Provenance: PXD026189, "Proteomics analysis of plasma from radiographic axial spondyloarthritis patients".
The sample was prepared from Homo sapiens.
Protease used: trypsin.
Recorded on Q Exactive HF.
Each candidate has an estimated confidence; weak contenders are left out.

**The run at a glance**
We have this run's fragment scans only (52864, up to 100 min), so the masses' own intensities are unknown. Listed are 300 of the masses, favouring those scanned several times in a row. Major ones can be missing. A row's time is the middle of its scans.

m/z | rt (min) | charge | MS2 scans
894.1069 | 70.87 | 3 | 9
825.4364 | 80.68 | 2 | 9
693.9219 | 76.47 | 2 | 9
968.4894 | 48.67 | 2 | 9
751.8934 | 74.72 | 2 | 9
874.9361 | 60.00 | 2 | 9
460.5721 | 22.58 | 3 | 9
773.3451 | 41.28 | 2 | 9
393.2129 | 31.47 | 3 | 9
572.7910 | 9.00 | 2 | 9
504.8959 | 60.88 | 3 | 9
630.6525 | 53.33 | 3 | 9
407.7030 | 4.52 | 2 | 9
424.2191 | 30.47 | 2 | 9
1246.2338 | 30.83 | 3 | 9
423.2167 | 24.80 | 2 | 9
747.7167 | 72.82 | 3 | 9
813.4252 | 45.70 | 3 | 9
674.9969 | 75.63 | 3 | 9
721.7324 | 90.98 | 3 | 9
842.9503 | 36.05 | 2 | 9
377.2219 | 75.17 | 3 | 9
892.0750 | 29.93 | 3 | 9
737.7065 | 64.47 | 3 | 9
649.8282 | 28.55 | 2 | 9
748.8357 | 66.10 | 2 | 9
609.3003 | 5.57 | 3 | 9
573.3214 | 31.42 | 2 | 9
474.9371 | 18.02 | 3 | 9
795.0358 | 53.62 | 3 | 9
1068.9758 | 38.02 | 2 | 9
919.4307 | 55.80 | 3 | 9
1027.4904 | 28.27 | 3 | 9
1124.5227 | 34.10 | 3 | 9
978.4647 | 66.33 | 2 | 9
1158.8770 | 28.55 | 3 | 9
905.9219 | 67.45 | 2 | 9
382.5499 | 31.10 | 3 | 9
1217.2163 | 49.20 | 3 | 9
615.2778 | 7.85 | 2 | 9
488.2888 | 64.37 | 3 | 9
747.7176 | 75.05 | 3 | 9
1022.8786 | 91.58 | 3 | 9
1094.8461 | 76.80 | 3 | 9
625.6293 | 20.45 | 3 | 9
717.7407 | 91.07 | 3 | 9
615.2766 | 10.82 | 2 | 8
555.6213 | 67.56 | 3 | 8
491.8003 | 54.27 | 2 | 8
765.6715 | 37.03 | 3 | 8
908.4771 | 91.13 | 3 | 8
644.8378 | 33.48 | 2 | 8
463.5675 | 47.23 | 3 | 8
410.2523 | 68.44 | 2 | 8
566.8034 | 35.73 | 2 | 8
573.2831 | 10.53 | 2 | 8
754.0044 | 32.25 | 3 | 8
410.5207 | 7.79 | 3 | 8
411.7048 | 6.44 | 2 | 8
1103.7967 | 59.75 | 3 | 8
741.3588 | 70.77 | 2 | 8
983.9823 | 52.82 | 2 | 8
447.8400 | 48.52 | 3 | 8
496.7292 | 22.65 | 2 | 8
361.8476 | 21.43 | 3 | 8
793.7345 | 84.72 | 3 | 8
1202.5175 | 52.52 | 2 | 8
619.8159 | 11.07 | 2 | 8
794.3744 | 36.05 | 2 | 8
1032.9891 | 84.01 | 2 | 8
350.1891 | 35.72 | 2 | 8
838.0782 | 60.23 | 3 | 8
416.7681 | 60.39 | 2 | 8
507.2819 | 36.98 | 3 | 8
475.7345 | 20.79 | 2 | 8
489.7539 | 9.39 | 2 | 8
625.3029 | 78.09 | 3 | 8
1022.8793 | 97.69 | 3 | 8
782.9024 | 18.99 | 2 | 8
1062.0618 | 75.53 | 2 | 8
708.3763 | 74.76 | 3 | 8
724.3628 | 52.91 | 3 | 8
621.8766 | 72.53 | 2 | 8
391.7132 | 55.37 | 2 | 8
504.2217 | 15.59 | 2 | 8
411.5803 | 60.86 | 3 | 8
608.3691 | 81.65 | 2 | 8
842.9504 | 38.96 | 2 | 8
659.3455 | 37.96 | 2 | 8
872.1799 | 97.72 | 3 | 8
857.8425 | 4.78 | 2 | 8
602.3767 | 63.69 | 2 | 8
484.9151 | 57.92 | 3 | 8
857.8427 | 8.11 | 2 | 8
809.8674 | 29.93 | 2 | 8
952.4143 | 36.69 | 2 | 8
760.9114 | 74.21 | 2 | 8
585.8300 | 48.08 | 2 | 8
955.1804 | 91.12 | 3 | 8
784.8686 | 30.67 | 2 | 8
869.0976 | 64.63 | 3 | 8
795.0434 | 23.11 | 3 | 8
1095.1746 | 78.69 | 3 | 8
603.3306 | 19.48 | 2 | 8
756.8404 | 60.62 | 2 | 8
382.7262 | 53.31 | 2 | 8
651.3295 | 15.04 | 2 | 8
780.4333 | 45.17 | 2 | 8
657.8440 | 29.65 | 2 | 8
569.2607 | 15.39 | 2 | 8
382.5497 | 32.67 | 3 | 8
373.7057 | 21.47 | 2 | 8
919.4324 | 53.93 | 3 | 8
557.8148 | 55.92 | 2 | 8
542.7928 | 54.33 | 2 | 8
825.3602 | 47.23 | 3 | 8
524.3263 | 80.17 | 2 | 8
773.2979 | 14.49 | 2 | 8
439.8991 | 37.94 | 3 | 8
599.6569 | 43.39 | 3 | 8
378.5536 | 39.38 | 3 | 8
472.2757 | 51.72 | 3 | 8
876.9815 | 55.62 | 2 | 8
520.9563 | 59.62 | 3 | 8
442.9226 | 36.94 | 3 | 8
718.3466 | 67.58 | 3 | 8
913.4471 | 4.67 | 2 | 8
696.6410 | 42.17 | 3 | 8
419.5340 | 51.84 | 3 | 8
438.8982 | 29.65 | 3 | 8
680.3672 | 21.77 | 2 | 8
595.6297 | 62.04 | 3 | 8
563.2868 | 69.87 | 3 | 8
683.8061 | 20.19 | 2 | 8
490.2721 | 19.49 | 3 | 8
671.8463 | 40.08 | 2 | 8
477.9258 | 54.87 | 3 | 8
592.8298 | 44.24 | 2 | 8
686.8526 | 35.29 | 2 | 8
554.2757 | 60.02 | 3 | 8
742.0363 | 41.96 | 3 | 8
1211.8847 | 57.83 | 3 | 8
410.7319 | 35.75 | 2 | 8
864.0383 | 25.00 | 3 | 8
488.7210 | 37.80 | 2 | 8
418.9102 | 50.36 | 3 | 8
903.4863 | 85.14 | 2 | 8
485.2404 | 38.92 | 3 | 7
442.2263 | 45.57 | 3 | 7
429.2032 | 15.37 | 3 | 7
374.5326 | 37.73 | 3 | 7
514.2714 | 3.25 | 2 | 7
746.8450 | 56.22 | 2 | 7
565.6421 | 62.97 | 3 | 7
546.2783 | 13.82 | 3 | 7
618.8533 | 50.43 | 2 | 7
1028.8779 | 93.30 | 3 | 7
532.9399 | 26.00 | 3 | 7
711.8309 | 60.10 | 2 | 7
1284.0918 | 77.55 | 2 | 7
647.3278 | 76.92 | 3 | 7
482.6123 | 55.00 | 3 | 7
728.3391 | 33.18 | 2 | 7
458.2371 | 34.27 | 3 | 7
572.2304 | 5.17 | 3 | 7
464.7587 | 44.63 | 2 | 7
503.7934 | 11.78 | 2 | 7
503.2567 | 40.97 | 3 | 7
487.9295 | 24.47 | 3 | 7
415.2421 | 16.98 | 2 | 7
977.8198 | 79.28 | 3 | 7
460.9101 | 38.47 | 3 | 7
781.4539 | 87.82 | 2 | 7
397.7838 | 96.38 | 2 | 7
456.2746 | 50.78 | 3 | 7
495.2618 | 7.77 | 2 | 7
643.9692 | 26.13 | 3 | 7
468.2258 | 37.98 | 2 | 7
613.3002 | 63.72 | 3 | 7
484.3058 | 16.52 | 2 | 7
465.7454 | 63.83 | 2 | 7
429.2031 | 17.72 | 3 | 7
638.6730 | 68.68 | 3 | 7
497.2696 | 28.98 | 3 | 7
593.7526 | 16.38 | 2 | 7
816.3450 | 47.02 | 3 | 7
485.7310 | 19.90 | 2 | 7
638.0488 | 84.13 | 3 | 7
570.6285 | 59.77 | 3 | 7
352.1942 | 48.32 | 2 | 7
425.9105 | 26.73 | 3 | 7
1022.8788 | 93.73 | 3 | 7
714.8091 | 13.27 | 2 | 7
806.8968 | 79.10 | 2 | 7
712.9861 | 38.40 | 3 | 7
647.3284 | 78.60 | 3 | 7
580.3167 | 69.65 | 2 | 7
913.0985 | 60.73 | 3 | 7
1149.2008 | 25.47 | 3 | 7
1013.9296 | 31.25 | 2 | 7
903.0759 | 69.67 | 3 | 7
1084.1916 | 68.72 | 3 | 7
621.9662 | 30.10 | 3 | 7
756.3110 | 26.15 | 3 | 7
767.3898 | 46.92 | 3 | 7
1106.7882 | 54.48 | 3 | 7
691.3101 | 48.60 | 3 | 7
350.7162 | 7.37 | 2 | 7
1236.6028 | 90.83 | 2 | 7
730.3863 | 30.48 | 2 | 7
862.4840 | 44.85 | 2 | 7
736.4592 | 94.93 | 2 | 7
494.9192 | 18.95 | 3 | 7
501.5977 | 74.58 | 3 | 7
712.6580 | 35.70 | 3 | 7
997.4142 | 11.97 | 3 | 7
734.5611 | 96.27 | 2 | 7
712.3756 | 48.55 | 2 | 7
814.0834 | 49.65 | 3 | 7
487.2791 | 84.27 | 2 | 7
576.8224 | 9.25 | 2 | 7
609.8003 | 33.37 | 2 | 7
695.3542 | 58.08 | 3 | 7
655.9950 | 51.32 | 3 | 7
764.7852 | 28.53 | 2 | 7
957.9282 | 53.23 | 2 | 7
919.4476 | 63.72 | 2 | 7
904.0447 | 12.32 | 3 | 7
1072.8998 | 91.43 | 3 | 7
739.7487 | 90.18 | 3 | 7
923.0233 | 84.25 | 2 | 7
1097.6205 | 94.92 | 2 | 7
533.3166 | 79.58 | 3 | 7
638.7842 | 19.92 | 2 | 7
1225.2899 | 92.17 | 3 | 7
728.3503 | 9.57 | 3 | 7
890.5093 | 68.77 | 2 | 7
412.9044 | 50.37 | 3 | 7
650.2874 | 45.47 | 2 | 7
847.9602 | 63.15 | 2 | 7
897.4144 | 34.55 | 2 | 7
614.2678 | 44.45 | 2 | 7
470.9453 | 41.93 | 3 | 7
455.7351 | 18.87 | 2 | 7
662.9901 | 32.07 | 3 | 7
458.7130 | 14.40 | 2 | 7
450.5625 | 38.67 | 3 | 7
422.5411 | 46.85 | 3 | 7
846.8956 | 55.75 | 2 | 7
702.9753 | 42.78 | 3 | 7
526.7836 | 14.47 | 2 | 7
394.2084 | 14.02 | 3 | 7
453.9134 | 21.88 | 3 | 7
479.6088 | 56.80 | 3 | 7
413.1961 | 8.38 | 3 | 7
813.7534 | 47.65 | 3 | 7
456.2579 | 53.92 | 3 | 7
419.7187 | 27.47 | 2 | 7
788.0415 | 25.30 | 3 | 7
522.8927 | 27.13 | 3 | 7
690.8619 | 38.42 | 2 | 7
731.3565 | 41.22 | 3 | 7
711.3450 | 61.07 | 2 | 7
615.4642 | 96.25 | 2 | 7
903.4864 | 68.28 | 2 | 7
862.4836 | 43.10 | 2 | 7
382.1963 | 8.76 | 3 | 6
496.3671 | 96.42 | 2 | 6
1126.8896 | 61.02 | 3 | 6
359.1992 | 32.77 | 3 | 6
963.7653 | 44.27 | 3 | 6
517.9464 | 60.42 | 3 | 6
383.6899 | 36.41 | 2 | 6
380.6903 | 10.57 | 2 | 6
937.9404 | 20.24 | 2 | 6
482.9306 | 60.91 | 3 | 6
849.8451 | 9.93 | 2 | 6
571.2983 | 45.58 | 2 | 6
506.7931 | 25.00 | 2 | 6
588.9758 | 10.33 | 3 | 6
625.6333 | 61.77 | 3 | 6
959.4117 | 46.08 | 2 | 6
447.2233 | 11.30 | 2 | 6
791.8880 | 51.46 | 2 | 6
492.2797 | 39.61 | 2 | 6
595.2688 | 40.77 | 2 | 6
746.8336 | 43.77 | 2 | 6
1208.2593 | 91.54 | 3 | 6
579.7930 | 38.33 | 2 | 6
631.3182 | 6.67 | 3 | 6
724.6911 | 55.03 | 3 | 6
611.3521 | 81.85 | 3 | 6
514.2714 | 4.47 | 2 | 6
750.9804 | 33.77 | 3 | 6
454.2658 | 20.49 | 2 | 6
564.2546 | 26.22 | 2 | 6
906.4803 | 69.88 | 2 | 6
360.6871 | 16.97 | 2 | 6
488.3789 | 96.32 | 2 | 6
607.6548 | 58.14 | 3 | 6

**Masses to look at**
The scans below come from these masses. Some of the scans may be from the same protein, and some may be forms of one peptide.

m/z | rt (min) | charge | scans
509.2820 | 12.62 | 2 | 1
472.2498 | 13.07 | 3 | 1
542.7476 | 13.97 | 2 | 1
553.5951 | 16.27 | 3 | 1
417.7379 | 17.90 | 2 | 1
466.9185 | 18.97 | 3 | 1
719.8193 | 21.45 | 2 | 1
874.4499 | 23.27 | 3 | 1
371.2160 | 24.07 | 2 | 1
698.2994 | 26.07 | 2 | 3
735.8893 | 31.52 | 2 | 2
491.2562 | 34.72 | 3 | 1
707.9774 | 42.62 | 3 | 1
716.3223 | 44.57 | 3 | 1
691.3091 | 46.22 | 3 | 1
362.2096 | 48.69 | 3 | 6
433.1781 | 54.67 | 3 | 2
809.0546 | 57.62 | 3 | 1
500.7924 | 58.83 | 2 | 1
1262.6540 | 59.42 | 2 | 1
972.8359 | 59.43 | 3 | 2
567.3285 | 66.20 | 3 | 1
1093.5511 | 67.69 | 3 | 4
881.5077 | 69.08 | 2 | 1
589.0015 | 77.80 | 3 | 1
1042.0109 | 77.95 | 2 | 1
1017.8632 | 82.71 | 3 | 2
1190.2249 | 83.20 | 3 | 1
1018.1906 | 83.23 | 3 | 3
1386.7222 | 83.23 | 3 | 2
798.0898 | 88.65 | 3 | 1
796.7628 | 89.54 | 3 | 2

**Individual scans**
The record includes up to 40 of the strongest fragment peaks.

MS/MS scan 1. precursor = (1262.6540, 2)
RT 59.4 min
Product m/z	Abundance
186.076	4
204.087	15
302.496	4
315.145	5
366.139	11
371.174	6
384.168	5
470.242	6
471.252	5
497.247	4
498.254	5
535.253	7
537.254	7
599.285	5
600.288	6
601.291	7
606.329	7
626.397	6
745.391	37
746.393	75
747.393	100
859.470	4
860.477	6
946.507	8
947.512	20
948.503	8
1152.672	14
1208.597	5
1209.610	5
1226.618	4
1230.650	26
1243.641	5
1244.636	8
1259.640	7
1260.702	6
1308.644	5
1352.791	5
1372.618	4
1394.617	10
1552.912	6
Best candidate: [-17.0265]-QEDM[+15.9949]KGHFSISIPVKSDIAPVAR
Confidence: 60%
Other contenders: anything else, 40%
Matched peaks: 626.397 (y6); 1152.672 (y11); 1230.650 (prec-CH4SO(2+)); 1352.791 (y13); 1372.618 (b12); 1552.912 (y15)

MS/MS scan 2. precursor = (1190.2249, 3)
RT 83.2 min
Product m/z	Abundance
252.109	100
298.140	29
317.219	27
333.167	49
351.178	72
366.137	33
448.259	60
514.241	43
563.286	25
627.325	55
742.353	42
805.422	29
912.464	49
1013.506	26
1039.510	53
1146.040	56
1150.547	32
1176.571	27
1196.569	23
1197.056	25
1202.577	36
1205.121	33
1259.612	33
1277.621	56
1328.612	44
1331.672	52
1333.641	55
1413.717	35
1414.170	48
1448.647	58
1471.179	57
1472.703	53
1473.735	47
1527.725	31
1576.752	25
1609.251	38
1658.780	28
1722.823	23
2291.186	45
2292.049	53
Best candidate: HNVYIN[+0.9840]GITYTPVSSTN[+0.9840]EKDMYSFLEDMGLK
Confidence: 99%
Matched peaks: 252.109 (b2); 317.219 (y3); 333.167 (b3-H2O); 351.178 (b3); 448.259 (y4); 514.241 (b4); 563.286 (y5); 627.325 (b5); 742.353 (b6); 912.464 (b8); 1013.506 (b9); 1039.510 (y9); 1176.571 (b10); 1197.056 (y21(2+)); 1202.577 (y10); 1259.612 (b11-H2O); 1277.621 (b11); 1414.170 (y25(2+)); 1448.647 (y12); 1473.735 (b13); 1576.752 (y13); 2292.049 (y20)

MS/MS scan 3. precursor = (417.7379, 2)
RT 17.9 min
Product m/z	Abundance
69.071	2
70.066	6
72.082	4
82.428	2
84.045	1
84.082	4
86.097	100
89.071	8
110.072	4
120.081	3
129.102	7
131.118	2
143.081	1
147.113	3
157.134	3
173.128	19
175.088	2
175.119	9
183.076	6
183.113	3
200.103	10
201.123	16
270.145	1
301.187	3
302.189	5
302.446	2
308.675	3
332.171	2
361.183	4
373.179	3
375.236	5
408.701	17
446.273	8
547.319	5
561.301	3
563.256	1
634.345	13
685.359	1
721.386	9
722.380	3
Best candidate: ISSTASLR
Confidence: 99%
Matched peaks: 86.097 (imm. L/I); 173.128 (a2); 175.119 (y1); 183.113 (b2-H2O); 201.123 (b2); 270.145 (b3-H2O); 308.675 (y6-H2O(2+)); 375.236 (y3); 446.273 (y4); 547.319 (y5); 721.386 (y7)

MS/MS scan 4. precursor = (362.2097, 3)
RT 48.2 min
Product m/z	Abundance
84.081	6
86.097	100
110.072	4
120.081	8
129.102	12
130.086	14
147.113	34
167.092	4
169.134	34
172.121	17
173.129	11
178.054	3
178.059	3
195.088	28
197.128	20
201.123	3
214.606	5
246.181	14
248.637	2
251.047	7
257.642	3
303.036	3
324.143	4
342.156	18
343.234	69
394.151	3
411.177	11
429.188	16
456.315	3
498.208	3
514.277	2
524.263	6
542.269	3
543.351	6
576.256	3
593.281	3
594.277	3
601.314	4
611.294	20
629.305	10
Best candidate: GHFSISIPVK
Confidence: 99%
Matched peaks: 84.081 (imm. K-NH3); 86.097 (imm. L/I); 110.072 (imm. H); 120.081 (imm. F); 129.102 (y1-H2O); 130.086 (y1-NH3); 147.113 (y1); 167.092 (a2); 169.134 (PV-CO internal); 172.121 (y3(2+)); 173.129 (SI-CO internal); 195.088 (b2); 197.128 (PV internal); 201.123 (SI internal); 246.181 (y2); 324.143 (b3-H2O); 342.156 (b3); 343.234 (y3); 411.177 (b4-H2O); 429.188 (b4); 456.315 (y4); 514.277 (a5); 524.263 (b5-H2O); 542.269 (b5); 543.351 (y5); 611.294 (b6-H2O); 629.305 (b6)

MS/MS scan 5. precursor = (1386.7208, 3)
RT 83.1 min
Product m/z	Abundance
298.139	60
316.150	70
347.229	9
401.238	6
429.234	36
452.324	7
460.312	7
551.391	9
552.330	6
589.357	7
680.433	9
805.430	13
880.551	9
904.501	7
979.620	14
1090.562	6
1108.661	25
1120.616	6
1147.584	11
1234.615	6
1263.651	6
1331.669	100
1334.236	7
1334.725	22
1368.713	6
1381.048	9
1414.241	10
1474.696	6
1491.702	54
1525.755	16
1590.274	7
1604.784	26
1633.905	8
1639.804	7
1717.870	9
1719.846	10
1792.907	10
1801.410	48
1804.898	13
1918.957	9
Best candidate: DTVIKPLLVEPEGLEKETTFNSLLC[+57.0215]PSGGEVSEELSLK
Confidence: 99%
Matched peaks: 298.139 (b3-H2O); 316.150 (b3); 347.229 (y3); 401.238 (a4); 429.234 (b4); 452.324 (IKPL internal); 460.312 (y4); 589.357 (y5); 805.430 (y7); 880.551 (b8); 904.501 (y8); 979.620 (b9); 1090.562 (y10); 1108.661 (b10); 1120.616 (b20(2+)); 1147.584 (y11); 1234.615 (y12); 1331.669 (y13); 1334.236 (b24(2+)); 1381.048 (prec-NH3(3+)); 1414.241 (b25(2+)); 1491.702 (y14); 1525.755 (y28(2+)); 1590.274 (y29(2+)); 1604.784 (y15); 1633.905 (b15); 1639.804 (y30(2+)); 1717.870 (y16); 1792.907 (y33-NH3(2+)); 1801.410 (y33(2+)); 1804.898 (y17); 1918.957 (y18)

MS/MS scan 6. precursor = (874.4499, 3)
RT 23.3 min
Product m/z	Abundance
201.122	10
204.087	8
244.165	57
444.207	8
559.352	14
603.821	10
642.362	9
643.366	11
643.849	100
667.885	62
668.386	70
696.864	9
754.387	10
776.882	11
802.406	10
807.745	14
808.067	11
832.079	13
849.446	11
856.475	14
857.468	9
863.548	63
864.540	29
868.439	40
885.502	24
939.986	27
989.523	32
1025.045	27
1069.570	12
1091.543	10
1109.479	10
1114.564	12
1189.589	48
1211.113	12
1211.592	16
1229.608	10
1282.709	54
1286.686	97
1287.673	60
Best candidate: SLNEEAVKKDN[+0.9840]SVHWERPQ[+0.9840]KPK
Confidence: 85%
Other contenders: anything else, 15%
Matched peaks: 201.122 (b2); 244.165 (y2); 444.207 (b4); 603.821 (y9(2+)); 696.864 (y11(2+)); 754.387 (y12(2+)); 776.882 (b14(2+)); 807.745 (y20(3+)); 868.439 (prec-H2O(3+)); 939.986 (y15(2+)); 989.523 (y16(2+)); 1025.045 (y17(2+)); 1069.570 (y8); 1114.564 (b10); 1189.589 (b20(2+)); 1211.113 (y20(2+)); 1211.592 (b11-H2O); 1229.608 (b11); 1287.673 (y10-H2O)

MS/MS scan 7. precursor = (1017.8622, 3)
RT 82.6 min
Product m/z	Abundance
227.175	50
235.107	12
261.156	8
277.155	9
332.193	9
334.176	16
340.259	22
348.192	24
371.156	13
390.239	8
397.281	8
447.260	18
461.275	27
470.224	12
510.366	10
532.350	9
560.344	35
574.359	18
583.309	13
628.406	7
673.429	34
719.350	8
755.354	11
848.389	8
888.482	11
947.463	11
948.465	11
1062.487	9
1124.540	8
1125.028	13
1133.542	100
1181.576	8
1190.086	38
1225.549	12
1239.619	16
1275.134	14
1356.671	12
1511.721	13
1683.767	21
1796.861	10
Best candidate: LLIYAVLPTGDVIGDSAKYDVENC[+57.0215]LANK
Confidence: 99%
Matched peaks: 227.175 (b2); 235.107 (YA internal); 261.156 (y2); 277.155 (IY internal); 332.193 (y3); 334.176 (YAV internal); 340.259 (b3); 348.192 (IYA internal); 371.156 (PTGD internal); 390.239 (LIY internal); 447.260 (IYAV internal); 461.275 (LIYA internal); 470.224 (PTGDV internal); 574.359 (b5); 583.309 (PTGDVI internal); 673.429 (b6); 719.350 (y6); 848.389 (y7); 947.463 (y8); 948.465 (y17(2+)); 1062.487 (y9); 1124.540 (y21-H2O(2+)); 1125.028 (y21-NH3(2+)); 1133.542 (y21(2+)); 1181.576 (y22-NH3(2+)); 1190.086 (y22(2+)); 1225.549 (y10); 1239.619 (y23(2+)); 1275.134 (y24(2+)); 1356.671 (y25(2+)); 1511.721 (y13); 1683.767 (y15); 1796.861 (y16)

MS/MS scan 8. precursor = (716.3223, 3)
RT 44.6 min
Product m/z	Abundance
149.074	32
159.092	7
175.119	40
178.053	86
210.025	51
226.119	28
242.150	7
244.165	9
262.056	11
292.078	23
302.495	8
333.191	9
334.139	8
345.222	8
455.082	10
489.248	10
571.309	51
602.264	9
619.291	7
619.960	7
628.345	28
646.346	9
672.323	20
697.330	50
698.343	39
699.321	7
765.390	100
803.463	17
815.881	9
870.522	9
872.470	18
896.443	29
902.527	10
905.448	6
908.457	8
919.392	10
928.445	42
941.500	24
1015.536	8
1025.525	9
Best candidate: MC[+57.0215]PQLQQYE[+57.0215]M[+15.9949]HGPEGLR
Confidence: 25%
Other contenders: MC[+57.0215]PQLQQYEM[+15.9949]H[+57.0215]GPEGLR, 10%; anything else, 65%
Matched peaks, taking the likeliest candidate: 175.119 (y1); 292.078 (b2); 345.222 (y3); 571.309 (y5); 619.291 (y15(3+)); 628.345 (y6); 765.390 (y7); 815.881 (y13(2+)); 896.443 (y15-CH4SO(2+)); 928.445 (y15(2+))

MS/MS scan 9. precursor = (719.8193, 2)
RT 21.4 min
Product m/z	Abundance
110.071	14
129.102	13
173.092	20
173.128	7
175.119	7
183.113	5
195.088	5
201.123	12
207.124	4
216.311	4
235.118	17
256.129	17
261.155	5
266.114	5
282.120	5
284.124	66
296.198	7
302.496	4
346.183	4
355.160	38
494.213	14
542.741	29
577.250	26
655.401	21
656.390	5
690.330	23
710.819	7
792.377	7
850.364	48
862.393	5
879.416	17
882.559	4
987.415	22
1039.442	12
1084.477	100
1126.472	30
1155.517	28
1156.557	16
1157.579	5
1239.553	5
Best candidate: [+26.0157]-EQAPHC[+57.0215]IC[+57.0215]ANGR
Confidence: 90%
Matched peaks: 110.071 (imm. H); 175.119 (y1); 207.124 (PH-CO internal); 235.118 (PH internal); 256.129 (a2); 266.114 (b2-H2O); 284.124 (b2); 346.183 (y3); 355.160 (b3); 494.213 (y8(2+)); 542.741 (y9(2+)); 577.250 (y5); 690.330 (y6); 710.819 (prec-H2O(2+)); 850.364 (y7); 862.393 (b7); 987.415 (y8); 1084.477 (y9); 1155.517 (y10)

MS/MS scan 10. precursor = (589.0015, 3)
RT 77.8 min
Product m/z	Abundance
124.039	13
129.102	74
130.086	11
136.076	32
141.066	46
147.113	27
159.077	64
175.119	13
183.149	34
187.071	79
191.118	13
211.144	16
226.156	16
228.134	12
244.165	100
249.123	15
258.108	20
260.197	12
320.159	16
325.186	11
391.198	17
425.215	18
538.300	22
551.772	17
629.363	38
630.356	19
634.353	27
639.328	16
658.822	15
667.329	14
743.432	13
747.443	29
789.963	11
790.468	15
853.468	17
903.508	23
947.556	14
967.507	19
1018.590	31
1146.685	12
Best candidate: GEAFTLKATVLNYLPK
Confidence: 99%
Matched peaks: 129.102 (y1-H2O); 130.086 (y1-NH3); 136.076 (imm. Y); 147.113 (y1); 159.077 (a2); 183.149 (LP-CO internal); 187.071 (b2); 211.144 (LP internal); 226.156 (y2-H2O); 228.134 (LN internal); 244.165 (y2); 249.123 (FT internal); 258.108 (b3); 320.159 (AFT internal); 391.198 (LNY internal); 634.353 (y5); 747.443 (y6); 789.963 (y14(2+)); 790.468 (y14(2+)+i); 947.556 (y8); 1018.590 (y9); 1146.685 (y10)

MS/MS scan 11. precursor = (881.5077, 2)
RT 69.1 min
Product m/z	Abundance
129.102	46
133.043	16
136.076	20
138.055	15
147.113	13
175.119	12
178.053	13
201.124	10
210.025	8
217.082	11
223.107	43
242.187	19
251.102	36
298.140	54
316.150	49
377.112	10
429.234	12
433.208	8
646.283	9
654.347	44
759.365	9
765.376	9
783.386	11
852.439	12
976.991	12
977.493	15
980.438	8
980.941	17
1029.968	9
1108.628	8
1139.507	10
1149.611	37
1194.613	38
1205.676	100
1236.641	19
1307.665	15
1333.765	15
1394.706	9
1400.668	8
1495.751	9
Best candidate: DTVIKPLLVEPE[-18.0106]GLEK
Confidence: 45%
Other contenders: DTVIKPLLVEPEGLE[-18.0106]K, 40%; anything else, 15%
Matched peaks, taking the likeliest candidate: 129.102 (y1-H2O); 147.113 (y1); 217.082 (b2); 298.140 (b3-H2O); 316.150 (b3); 429.234 (b4); 654.347 (y6); 765.376 (y7-H2O); 783.386 (y7); 1108.628 (y10); 1205.676 (y11); 1333.765 (y12)

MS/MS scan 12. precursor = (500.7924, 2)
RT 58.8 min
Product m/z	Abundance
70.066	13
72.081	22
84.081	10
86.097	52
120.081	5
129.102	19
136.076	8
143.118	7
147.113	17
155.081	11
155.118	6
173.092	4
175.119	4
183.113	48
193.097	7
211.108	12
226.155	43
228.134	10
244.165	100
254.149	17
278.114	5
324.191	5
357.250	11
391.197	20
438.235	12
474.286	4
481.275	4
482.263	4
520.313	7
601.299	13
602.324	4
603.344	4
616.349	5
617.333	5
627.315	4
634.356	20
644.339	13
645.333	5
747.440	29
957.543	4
Against scan 10, this peptide measures about 764.41 Da lighter. Recurring here: that scan's y1, y2, y5 and y6.
Best candidate: AT[-18.0106]VLNYLPK
Confidence: 65%
Other contenders: anything else, 35%
Matched peaks: 70.066 (imm. P); 72.081 (imm. V); 84.081 (imm. K-NH3); 86.097 (imm. L/I); 129.102 (y1-H2O); 136.076 (imm. Y); 147.113 (y1); 155.081 (b2); 155.118 (T[-18.0106]V-CO internal); 183.113 (T[-18.0106]V internal); 226.155 (a3); 228.134 (LN internal); 244.165 (y2); 254.149 (b3); 278.114 (NY internal); 357.250 (y3); 391.197 (LNY internal); 481.275 (b5); 520.313 (y4); 616.349 (a6); 617.333 (y5-NH3); 627.315 (b6-NH3); 634.356 (y5); 644.339 (b6); 747.440 (y6)

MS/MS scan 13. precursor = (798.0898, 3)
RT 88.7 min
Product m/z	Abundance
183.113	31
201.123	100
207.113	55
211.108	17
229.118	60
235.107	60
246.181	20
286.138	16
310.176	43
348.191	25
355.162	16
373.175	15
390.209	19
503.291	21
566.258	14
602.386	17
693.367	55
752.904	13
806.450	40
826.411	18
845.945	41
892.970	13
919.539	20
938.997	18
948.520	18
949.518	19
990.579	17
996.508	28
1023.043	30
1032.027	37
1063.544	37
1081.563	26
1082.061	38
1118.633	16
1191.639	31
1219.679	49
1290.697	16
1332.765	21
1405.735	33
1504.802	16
Best candidate: AYIFIDEAHITQALIW[+3.9949]LSQR
Confidence: 90%
Matched peaks: 207.113 (a2); 235.107 (b2); 348.191 (b3); 390.209 (y3); 503.291 (y4); 693.367 (y5); 806.450 (y6); 892.970 (y15(2+)); 919.539 (y7); 949.518 (y16(2+)); 990.579 (y8); 1023.043 (y17(2+)); 1118.633 (y9); 1219.679 (y10); 1332.765 (y11)

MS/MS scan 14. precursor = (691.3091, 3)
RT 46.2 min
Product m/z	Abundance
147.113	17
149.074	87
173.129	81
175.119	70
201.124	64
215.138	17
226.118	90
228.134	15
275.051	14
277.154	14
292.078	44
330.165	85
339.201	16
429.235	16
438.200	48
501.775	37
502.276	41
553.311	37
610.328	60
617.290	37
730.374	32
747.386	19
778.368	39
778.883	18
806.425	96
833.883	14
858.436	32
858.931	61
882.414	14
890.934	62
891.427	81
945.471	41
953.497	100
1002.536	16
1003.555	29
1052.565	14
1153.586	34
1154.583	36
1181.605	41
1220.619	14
Best candidate: MC[+57.0215]PQLQQYEM[+15.9949]HGPE[-18.0106]GLR
Confidence: 35%
Other contenders: anything else, 65%
Matched peaks: 175.119 (y1); 277.154 (y5(2+)); 292.078 (b2); 339.201 (PQL internal); 553.311 (y5); 610.328 (y6); 747.386 (y7); 778.368 (y13(2+)); 833.883 (y14-NH3(2+)); 882.414 (y15-NH3(2+)); 890.934 (y15(2+))

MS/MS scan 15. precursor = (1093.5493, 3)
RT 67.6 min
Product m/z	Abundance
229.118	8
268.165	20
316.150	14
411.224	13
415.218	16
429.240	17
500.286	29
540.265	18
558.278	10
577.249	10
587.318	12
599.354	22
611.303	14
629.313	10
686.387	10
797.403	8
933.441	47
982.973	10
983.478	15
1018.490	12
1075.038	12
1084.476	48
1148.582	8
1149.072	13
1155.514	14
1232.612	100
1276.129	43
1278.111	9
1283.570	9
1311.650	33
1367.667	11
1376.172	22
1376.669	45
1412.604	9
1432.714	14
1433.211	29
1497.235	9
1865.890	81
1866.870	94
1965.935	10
Relative to scan 9, the neutral mass is about 1840.00 Da heavier. Recurring here: scan 9's y5, y9 and y10.
Best candidate: VSVQ[+0.9840]LEASPAFLAVPVEKEQAPHC[+57.0215]IC[+57.0215]ANGR
Confidence: 99%
Matched peaks: 229.118 (VQ[+0.9840] internal); 268.165 (b3-H2O); 316.150 (SVQ[+0.9840] internal); 415.218 (b4); 500.286 (PAFLA internal); 577.249 (y5); 599.354 (PAFLAV internal); 797.403 (b8-H2O); 933.441 (y16(2+)); 982.973 (y17(2+)); 983.478 (y17(2+)+i); 1018.490 (y18(2+)); 1075.038 (y19(2+)); 1084.476 (y9); 1155.514 (y10); 1232.612 (y22(2+)); 1276.129 (y23(2+)); 1283.570 (y11); 1311.650 (y24(2+)); 1367.667 (y25-NH3(2+)); 1376.172 (y25(2+)); 1376.669 (y25(2+)+i); 1412.604 (y12); 1432.714 (y26(2+)); 1433.211 (y26(2+)+i); 1497.235 (y27(2+)); 1865.890 (y16)

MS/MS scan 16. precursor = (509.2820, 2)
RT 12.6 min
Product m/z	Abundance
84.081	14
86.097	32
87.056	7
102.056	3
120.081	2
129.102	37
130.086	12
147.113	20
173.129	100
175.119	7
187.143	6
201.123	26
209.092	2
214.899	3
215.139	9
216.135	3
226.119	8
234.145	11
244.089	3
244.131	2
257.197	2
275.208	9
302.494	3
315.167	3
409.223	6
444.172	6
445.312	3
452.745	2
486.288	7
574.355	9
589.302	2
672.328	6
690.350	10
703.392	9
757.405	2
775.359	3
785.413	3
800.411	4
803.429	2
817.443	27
Best candidate: SLNEEAVKK
Confidence: 99%
Matched peaks: 84.081 (imm. K-NH3); 86.097 (imm. L/I); 87.056 (imm. N); 102.056 (imm. E); 129.102 (y1-H2O); 130.086 (y1-NH3); 147.113 (y1); 173.129 (a2); 201.123 (b2); 257.197 (y2-H2O); 275.208 (y2); 315.167 (b3); 409.223 (y7(2+)); 444.172 (NEEA internal); 445.312 (y4); 574.355 (y5); 703.392 (y6); 800.411 (y7-NH3); 817.443 (y7)

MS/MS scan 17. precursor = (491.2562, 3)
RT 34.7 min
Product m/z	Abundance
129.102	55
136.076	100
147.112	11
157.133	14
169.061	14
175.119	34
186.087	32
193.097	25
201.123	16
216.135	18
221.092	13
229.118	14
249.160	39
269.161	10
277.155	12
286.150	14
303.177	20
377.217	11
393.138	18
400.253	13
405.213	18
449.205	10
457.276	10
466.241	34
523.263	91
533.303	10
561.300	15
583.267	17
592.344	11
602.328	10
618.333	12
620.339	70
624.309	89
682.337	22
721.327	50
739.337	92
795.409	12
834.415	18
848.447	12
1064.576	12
Best candidate: SKAIGYLN[+0.9840]TGYQR
Confidence: 99%
Matched peaks: 136.076 (imm. Y); 175.119 (y1); 193.097 (GY-CO internal); 201.123 (LN[+0.9840]-CO internal); 216.135 (b2); 221.092 (GY internal); 229.118 (LN[+0.9840] internal); 249.160 (YL-CO internal); 269.161 (b3-H2O); 277.155 (YL internal); 286.150 (y2-NH3); 303.177 (y2); 400.253 (b4); 405.213 (AIGY internal); 449.205 (GYLN[+0.9840] internal); 457.276 (b5); 466.241 (y3); 523.263 (y4); 592.344 (a6); 602.328 (b6-H2O); 620.339 (b6); 624.309 (y5); 721.327 (y6-H2O); 739.337 (y6); 834.415 (y7-H2O); 848.447 (b8)

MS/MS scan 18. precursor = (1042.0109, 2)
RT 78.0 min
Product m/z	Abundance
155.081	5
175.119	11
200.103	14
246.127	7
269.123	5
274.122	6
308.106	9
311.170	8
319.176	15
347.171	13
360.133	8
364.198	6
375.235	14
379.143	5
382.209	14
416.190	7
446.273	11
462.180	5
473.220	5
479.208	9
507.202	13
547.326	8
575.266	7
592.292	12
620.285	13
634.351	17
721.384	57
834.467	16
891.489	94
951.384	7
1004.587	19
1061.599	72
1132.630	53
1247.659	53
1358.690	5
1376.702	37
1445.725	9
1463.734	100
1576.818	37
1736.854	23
Compared with scan 3, the neutral mass is about 1248.55 Da heavier. The peaks in common include that scan's y1, y3, y4 and y7.
Best candidate: AGAFC[+57.0215]LSEDAGLGISSTASLR
Confidence: 99%
Matched peaks: 175.119 (y1); 200.103 (b3); 246.127 (C[+57.0215]L-CO internal); 274.122 (C[+57.0215]L internal); 308.106 (FC[+57.0215] internal); 319.176 (a4); 347.171 (b4); 375.235 (y3); 379.143 (AFC[+57.0215] internal); 446.273 (y4); 479.208 (a5); 507.202 (b5); 592.292 (a6); 620.285 (b6); 634.351 (y6); 721.384 (y7); 834.467 (y8); 891.489 (y9); 951.384 (b9); 1061.599 (y11); 1132.630 (y12); 1247.659 (y13); 1358.690 (y14-H2O); 1376.702 (y14); 1445.725 (y15-H2O); 1463.734 (y15); 1576.818 (y16); 1736.854 (y17)

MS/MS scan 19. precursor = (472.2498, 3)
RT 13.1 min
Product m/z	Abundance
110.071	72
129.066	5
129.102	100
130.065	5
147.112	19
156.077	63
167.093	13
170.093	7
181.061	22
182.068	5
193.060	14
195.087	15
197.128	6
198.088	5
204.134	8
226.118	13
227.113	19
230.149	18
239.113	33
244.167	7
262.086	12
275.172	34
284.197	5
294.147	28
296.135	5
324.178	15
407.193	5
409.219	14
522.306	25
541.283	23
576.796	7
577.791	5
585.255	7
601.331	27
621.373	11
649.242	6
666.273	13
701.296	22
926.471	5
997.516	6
Best candidate: THGLLVKQEDM[+15.9949]K
Confidence: 99%
Matched peaks: 110.071 (imm. H); 129.102 (y1-H2O); 147.112 (y1); 230.149 (y2-CH4SO); 239.113 (b2); 284.197 (GLL internal); 294.147 (y2); 296.135 (b3); 409.219 (b4); 522.306 (b5); 621.373 (b6); 649.242 (y5-NH3); 666.273 (y5)

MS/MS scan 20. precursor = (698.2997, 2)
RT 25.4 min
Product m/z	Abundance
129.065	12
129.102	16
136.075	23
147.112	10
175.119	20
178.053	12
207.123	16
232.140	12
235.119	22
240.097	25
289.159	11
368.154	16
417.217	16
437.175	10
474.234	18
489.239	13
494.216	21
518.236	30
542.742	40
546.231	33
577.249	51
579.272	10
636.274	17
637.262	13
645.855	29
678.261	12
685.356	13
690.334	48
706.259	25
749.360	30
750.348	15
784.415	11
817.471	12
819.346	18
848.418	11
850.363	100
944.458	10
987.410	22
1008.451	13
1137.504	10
Compared with scan 9, the neutral mass is about 43.04 Da lighter. Shared peaks include scan 9's y1, y5, y6, y7, y8, y8(2+) and y9(2+). Shifted by that mass: that scan's b7 to 819.346.
Best candidate: EQ[-17.0265]APHC[+57.0215]IC[+57.0215]ANGR
Confidence: 60%
Other contenders: anything else, 40%
Matched peaks: 175.119 (y1); 207.123 (PH-CO internal); 232.140 (y2); 235.119 (PH internal); 417.217 (y4); 494.216 (y8(2+)); 518.236 (a5); 542.742 (y9(2+)); 546.231 (b5); 577.249 (y5); 678.261 (a6); 690.334 (y6); 706.259 (b6); 819.346 (b7); 850.363 (y7); 987.410 (y8)

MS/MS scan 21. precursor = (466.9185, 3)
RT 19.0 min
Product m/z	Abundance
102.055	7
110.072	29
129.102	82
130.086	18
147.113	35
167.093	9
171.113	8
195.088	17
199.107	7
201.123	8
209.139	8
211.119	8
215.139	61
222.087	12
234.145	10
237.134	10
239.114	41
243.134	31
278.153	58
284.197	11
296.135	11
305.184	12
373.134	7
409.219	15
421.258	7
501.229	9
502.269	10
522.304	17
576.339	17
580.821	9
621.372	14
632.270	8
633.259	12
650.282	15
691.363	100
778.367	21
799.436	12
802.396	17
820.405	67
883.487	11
Against scan 19, this peptide measures about 15.99 Da lighter. Recurring here: that scan's b2, b3, b4, b5, b6 and y1. Shifted by that mass: that scan's y2 to 278.153, y5 to 650.282.
Best candidate: THGLLVKQEDMK
Confidence: 99%
Matched peaks: 102.055 (imm. E); 110.072 (imm. H); 129.102 (y1-H2O); 130.086 (y1-NH3); 147.113 (y1); 211.119 (a2); 239.114 (b2); 278.153 (y2); 284.197 (GLL internal); 296.135 (b3); 373.134 (QED internal); 409.219 (b4); 421.258 (HGLL internal); 501.229 (KQED internal); 522.304 (b5); 580.821 (y10(2+)); 621.372 (b6); 632.270 (y5-H2O); 633.259 (y5-NH3); 650.282 (y5)

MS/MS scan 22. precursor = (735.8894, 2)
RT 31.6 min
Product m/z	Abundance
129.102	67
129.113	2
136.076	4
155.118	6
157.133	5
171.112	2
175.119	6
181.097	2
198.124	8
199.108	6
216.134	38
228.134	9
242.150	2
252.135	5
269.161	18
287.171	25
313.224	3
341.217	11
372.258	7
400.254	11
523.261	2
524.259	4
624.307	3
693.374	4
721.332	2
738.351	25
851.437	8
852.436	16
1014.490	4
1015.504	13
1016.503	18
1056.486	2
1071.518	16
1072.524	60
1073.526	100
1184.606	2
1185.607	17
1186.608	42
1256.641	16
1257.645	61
Against scan 17, the neutral mass is about 0.98 Da lighter. Shared peaks include scan 17's b2, b4, y1, y4 and y5. Shifted by that mass: scan 17's y6 to 738.351.
Best candidate: SKAIGYLNTGYQR
Confidence: 99%
Matched peaks: 129.113 (imm. R); 136.076 (imm. Y); 175.119 (y1); 198.124 (b2-H2O); 199.108 (b2-NH3); 216.134 (b2); 242.150 (AIG internal); 269.161 (b3-H2O); 287.171 (b3); 313.224 (KAI internal); 372.258 (a4); 400.254 (b4); 523.261 (y4); 624.307 (y5); 721.332 (y6-NH3); 738.351 (y6); 851.437 (y7); 1014.490 (y8); 1071.518 (y9); 1184.606 (y10)

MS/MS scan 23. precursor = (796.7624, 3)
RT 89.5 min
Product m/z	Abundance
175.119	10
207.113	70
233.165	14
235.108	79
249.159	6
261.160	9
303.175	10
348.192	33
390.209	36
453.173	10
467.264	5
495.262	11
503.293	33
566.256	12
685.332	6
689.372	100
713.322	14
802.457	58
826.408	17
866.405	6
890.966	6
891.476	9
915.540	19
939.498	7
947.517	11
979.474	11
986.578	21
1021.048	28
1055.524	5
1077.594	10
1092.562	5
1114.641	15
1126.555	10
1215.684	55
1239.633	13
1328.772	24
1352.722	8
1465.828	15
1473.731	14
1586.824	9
Compared with scan 13, the neutral mass is about 3.98 Da lighter. Recurring here: scan 13's b2, b3, y3 and y4. Moved by the same mass: that scan's y5 to 689.372, y6 to 802.457, y7 to 915.540, y8 to 986.578, y9 to 1114.641.
Best candidate: AYIFIDEAHITQALIWLSQR
Confidence: 99%
Matched peaks: 175.119 (y1); 207.113 (a2); 233.165 (IF-CO internal); 235.108 (b2); 261.160 (IF internal); 303.175 (y2); 348.192 (b3); 390.209 (y3); 453.173 (DEAH internal); 467.264 (a4); 495.262 (b4); 503.293 (y4); 689.372 (y5); 802.457 (y6); 890.966 (y15(2+)); 915.540 (y7); 947.517 (y16(2+)); 986.578 (y8); 1021.048 (y17(2+)); 1077.594 (y18(2+)); 1114.641 (y9); 1215.684 (y10); 1328.772 (y11); 1465.828 (y12); 1473.731 (b13); 1586.824 (b14)

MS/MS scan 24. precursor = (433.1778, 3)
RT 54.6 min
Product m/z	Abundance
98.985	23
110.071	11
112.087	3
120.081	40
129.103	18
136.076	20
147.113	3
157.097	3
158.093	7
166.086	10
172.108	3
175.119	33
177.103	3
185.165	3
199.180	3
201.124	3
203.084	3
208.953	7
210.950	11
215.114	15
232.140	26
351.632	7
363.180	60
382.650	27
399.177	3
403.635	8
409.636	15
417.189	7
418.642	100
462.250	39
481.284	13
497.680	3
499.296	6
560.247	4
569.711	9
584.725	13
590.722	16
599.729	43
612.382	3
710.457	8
Best candidate: VGFYESDVMGR and a calcium ion in place of two protons (+37.947 Da), position not fixed by the fragments
Confidence: 90%
Matched peaks: 112.087 (imm. R-NH3); 120.081 (imm. F); 129.103 (a2); 136.076 (imm. Y); 157.097 (b2); 158.093 (y1-NH3); 175.119 (y1); 215.114 (y2-NH3); 232.140 (y2); 351.632 (y6(2+)); 363.180 (y3); 462.250 (y4); 497.680 (y8(2+)); 590.722 (y10-H2O(2+)); 599.729 (y10(2+))

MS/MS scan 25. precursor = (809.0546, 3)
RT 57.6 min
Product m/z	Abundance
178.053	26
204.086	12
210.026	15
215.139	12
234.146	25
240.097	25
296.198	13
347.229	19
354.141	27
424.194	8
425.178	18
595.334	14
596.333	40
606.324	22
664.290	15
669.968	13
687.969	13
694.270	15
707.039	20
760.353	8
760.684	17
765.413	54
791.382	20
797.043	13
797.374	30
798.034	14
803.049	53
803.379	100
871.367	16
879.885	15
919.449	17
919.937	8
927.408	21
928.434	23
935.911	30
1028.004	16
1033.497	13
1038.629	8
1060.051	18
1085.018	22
Best candidate: QQNAQGGFSSTQDTVVALHALSK and a potassium ion in place of a proton (+37.956 Da), position not fixed by the fragments
Confidence: 40%
Other contenders: anything else, 60%
Matched peaks: 234.146 (y2); 240.097 (b2-NH3); 347.229 (y3); 354.141 (b3-NH3); 424.194 (b4-H2O); 425.178 (b4-NH3); 803.049 (prec-H2O(3+)); 803.379 (prec-NH3(3+)); 919.449 (y18-H2O(2+)); 919.937 (y18-NH3(2+)); 928.434 (y18(2+)); 1028.004 (y20(2+)); 1038.629 (y10); 1085.018 (y21(2+))

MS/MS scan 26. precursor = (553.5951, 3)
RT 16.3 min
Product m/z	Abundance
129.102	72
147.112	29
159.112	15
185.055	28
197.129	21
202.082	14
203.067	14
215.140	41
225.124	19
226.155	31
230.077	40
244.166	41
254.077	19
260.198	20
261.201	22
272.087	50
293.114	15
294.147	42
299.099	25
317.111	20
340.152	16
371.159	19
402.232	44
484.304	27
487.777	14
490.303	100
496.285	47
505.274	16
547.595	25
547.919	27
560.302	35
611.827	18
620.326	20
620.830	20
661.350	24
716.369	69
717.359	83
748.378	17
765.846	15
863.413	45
Best candidate: DNSVHWERPQKPK, carrying a calcium ion in place of two protons (+37.947 Da) at an undetermined site
Confidence: 40%
Other contenders: anything else, 60%
Matched peaks: 129.102 (y1-H2O); 147.112 (y1); 202.082 (a2); 226.155 (y2-H2O); 230.077 (b2); 244.166 (y2); 299.099 (b3-H2O); 317.111 (b3); 547.595 (prec-H2O(3+)); 547.919 (prec-NH3(3+))

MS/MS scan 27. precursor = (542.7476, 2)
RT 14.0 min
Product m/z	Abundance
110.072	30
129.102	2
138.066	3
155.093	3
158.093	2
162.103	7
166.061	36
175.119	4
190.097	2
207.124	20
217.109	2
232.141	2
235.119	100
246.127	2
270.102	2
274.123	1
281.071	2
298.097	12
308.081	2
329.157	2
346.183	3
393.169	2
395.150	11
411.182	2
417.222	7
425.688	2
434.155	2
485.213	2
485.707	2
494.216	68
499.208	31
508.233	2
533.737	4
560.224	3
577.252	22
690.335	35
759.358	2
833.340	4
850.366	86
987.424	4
Against scan 9, this peptide measures about 354.14 Da lighter. Shared peaks include that scan's y1, y3, y5, y6, y7, y8 and y8(2+).
Best candidate: PHC[+57.0215]IC[+57.0215]ANGR
Confidence: 90%
Matched peaks: 110.072 (imm. H); 158.093 (y1-NH3); 175.119 (y1); 207.124 (a2); 217.109 (b2-H2O); 232.141 (y2); 235.119 (b2); 246.127 (C[+57.0215]I-CO internal); 270.102 (HC[+57.0215]-CO internal); 274.123 (C[+57.0215]I internal); 298.097 (HC[+57.0215] internal); 329.157 (y3-NH3); 346.183 (y3); 395.150 (b3); 411.182 (HC[+57.0215]I internal); 417.222 (y4); 425.688 (y7(2+)); 434.155 (C[+57.0215]IC[+57.0215] internal); 485.707 (y8-NH3(2+)); 494.216 (y8(2+)); 508.233 (b4); 533.737 (prec-H2O(2+)); 560.224 (y5-NH3); 577.252 (y5); 690.335 (y6); 833.340 (y7-NH3); 850.366 (y7); 987.424 (y8)

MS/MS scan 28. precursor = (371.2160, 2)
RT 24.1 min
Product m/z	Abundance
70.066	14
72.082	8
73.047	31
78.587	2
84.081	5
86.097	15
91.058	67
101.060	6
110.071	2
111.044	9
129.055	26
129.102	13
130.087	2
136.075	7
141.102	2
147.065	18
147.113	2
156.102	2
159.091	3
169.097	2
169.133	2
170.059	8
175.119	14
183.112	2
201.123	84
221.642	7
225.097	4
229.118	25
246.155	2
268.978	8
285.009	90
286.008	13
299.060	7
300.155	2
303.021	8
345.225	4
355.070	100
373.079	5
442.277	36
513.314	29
Best candidate: DIAPVAR
Confidence: 98%
Matched peaks: 70.066 (imm. P); 72.082 (imm. V); 86.097 (imm. L/I); 175.119 (y1); 201.123 (a2); 221.642 (y4(2+)); 229.118 (b2); 246.155 (y2); 300.155 (b3); 345.225 (y3); 442.277 (y4); 513.314 (y5)

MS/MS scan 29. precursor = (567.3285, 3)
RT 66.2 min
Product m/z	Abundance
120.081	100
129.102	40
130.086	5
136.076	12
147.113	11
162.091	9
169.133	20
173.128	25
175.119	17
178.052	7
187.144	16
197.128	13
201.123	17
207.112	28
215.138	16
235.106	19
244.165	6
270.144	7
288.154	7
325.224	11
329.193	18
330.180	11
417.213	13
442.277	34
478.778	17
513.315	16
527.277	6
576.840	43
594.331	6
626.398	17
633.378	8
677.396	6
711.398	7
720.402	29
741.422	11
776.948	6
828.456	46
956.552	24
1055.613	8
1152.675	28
Against scan 28, this peptide measures about 958.55 Da heavier. The peaks in common include scan 28's y1, y4 and y5.
Best candidate: FSISIPVKSDIAPVAR
Confidence: 99%
Matched peaks: 120.081 (imm. F); 169.133 (PV-CO internal); 173.128 (SI-CO internal); 175.119 (y1); 197.128 (PV internal); 201.123 (SI internal); 207.112 (a2); 235.106 (b2); 270.144 (SIS-H2O internal); 288.154 (SIS internal); 325.224 (PVK internal); 330.180 (b3-H2O); 417.213 (b4-H2O); 442.277 (y4); 478.778 (y9(2+)); 513.315 (y5); 576.840 (y11(2+)); 594.331 (b11(2+)); 626.398 (y6); 633.378 (y12(2+)); 741.422 (y7); 776.948 (y15(2+)); 828.456 (y8); 956.552 (y9); 1055.613 (y10); 1152.675 (y11)

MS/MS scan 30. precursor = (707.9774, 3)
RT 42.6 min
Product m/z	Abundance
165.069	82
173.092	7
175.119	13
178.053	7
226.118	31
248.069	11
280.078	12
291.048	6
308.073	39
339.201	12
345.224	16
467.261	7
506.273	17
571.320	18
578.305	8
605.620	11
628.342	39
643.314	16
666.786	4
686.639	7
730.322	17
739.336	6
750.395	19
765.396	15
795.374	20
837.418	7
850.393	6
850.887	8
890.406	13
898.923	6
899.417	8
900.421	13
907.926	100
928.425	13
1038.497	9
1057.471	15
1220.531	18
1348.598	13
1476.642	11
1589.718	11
Best candidate: M[+15.9949]C[+57.0215]PQLQQYEM[+31.9898]HGPEGLR
Confidence: 90%
Matched peaks: 175.119 (y1); 226.118 (PQ internal); 280.078 (a2); 308.073 (b2); 339.201 (PQL internal); 345.224 (y3); 467.261 (PQLQ internal); 571.320 (y5); 605.620 (y15(3+)); 628.342 (y6); 686.639 (prec-CH4SO(3+)); 730.322 (y12-NH3(2+)); 765.396 (y7); 795.374 (y13(2+)); 850.393 (y14-H2O(2+)); 850.887 (y14-NH3(2+)); 898.923 (y15-H2O(2+)); 899.417 (y15-NH3(2+)); 907.926 (y15(2+)); 928.425 (y8); 1057.471 (y9); 1220.531 (y10); 1348.598 (y11); 1476.642 (y12); 1589.718 (y13)

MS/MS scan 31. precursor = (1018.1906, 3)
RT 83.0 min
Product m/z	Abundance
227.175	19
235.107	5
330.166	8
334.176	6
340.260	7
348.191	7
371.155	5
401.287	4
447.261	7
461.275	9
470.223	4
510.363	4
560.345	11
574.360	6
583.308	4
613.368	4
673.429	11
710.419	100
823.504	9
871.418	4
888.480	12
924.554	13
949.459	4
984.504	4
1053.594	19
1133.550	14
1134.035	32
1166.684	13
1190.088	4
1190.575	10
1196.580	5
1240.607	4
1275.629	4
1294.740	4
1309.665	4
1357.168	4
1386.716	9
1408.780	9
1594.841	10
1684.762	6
Best candidate: LLIYAVLPTGDVIGDSAKYDVENC[+57.0215]LAN[+0.9840]K
Confidence: 45%
Other contenders: LLIYAVLPTGDVIGDSAKYDVEN[+0.9840]C[+57.0215]LANK, 35%; anything else, 20%
Matched peaks, taking the likeliest candidate: 227.175 (b2); 334.176 (YAV internal); 340.260 (b3); 348.191 (IYA internal); 371.155 (PTGD internal); 447.261 (IYAV internal); 461.275 (LIYA internal); 470.223 (PTGDV internal); 574.360 (b5); 583.308 (PTGDVI internal); 673.429 (b6); 1134.035 (y21(2+)); 1190.575 (y22(2+)); 1275.629 (y24(2+)); 1357.168 (y25(2+)); 1684.762 (y15)

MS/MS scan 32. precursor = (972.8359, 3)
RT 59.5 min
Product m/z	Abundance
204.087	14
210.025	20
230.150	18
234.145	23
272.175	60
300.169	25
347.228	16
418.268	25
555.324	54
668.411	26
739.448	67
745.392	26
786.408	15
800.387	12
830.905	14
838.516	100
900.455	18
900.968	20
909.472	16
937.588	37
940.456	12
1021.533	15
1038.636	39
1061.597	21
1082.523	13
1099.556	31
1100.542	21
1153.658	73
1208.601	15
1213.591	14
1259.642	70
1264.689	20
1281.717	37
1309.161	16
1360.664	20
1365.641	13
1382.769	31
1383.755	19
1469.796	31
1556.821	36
Best candidate: WITKQQ[+0.9840]NAQGGFSSTQDTVVALHALSK
Confidence: 40%
Other contenders: WITKQ[+0.9840]QNAQGGFSSTQDTVVALHALSK, 35%; WITKQQN[+0.9840]AQGGFSSTQDTVVALHALSK, 15%
Matched peaks, taking the likeliest candidate: 230.150 (TK internal); 234.145 (y2); 272.175 (a2); 300.169 (b2); 347.228 (y3); 418.268 (y4); 555.324 (y5); 668.411 (y6); 739.448 (y7); 786.408 (b6); 838.516 (y8); 900.455 (b7); 900.968 (y18-NH3(2+)); 909.472 (y18(2+)); 937.588 (y9); 1038.636 (y10); 1082.523 (b9-NH3); 1099.556 (b9); 1153.658 (y11); 1213.591 (b11); 1264.689 (y12-NH3); 1281.717 (y12); 1309.161 (y25(2+)); 1360.664 (b12); 1382.769 (y13); 1469.796 (y14); 1556.821 (y15)

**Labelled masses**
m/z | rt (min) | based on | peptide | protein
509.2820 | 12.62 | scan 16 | SLNEEAVKK | A2M
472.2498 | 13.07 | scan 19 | THGLLVKQEDM[+15.9949]K | A2M
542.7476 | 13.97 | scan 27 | PHC[+57.0215]IC[+57.0215]ANGR | A2M
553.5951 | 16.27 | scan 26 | DNSVHWERPQKPK with a calcium ion in place of two protons (+37.947 Da) (unlocalised) (only a guess) | A2M, if the peptide is right
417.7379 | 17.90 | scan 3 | ISSTASLR | A2M (or a close relative)
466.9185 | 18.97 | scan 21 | THGLLVKQEDMK | A2M
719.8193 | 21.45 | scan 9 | [+26.0157]-EQAPHC[+57.0215]IC[+57.0215]ANGR | A2M
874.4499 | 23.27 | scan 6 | SLNEEAVKKDN[+0.9840]SVHWERPQ[+0.9840]KPK | A2M
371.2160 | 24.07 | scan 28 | DIAPVAR | A2M (or a close relative)
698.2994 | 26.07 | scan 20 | EQ[-17.0265]APHC[+57.0215]IC[+57.0215]ANGR (uncertain) | A2M, if the peptide is right
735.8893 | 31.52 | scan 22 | SKAIGYLNTGYQR | A2M
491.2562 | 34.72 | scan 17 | SKAIGYLN[+0.9840]TGYQR | A2M
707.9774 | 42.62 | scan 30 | M[+15.9949]C[+57.0215]PQLQQYEM[+31.9898]HGPEGLR | A2M
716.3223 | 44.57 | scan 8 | MC[+57.0215]PQLQQYE[+57.0215]M[+15.9949]HGPEGLR (only a guess) | A2M, if the peptide is right
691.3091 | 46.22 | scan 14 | MC[+57.0215]PQLQQYEM[+15.9949]HGPE[-18.0106]GLR (only a guess) | A2M, if the peptide is right
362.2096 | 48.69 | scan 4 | GHFSISIPVK | A2M
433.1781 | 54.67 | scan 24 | VGFYESDVMGR plus a calcium ion in place of two protons (+37.947 Da), site not determined | A2M
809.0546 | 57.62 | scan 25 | QQNAQGGFSSTQDTVVALHALSK with a potassium ion in place of a proton (+37.956 Da) (unlocalised) (only a guess) | A2M, if the peptide is right
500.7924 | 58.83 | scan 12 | AT[-18.0106]VLNYLPK (uncertain) | A2M (or a close relative), if the peptide is right
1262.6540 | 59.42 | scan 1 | [-17.0265]-QEDM[+15.9949]KGHFSISIPVKSDIAPVAR (uncertain) | A2M, if the peptide is right
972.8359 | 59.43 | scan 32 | WITKQQ[+0.9840]NAQGGFSSTQDTVVALHALSK (site uncertain) | A2M
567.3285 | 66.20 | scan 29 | FSISIPVKSDIAPVAR | A2M
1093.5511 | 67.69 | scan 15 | VSVQ[+0.9840]LEASPAFLAVPVEKEQAPHC[+57.0215]IC[+57.0215]ANGR | A2M
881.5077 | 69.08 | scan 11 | DTVIKPLLVEPE[-18.0106]GLEK (site uncertain) | A2M
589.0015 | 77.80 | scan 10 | GEAFTLKATVLNYLPK | A2M
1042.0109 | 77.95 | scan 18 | AGAFC[+57.0215]LSEDAGLGISSTASLR | A2M (or a close relative)
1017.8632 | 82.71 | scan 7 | LLIYAVLPTGDVIGDSAKYDVENC[+57.0215]LANK | A2M
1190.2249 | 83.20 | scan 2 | HNVYIN[+0.9840]GITYTPVSSTN[+0.9840]EKDMYSFLEDMGLK | A2M
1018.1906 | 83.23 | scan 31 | LLIYAVLPTGDVIGDSAKYDVENC[+57.0215]LAN[+0.9840]K (only a guess) | A2M, if the peptide is right
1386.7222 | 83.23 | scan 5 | DTVIKPLLVEPEGLEKETTFNSLLC[+57.0215]PSGGEVSEELSLK | A2M
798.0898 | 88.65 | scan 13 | AYIFIDEAHITQALIW[+3.9949]LSQR | A2M
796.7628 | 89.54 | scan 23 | AYIFIDEAHITQALIWLSQR | A2M

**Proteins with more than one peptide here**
- Scans 2, 3, 4, 5, 6, 7, 9, 10, 11, 13, 15, 16, 17, 18, 19, 21, 22, 23, 24, 27, 28, 29, 30 and 32: 21 peptides of Alpha-2-macroglobulin (A2M, P01023). These scans cover residues 510-567, 646-676, 688-715, 767-787, 805-820, 824-853, 897-934, 1002-1014, 1054-1073, 1169-1190 and 1237-1263 of its 1474 residues. 3 of the peptides could also come from a close relative. Scans 1, 8, 12, 14, 20, 25, 26 and 31 may belong here too.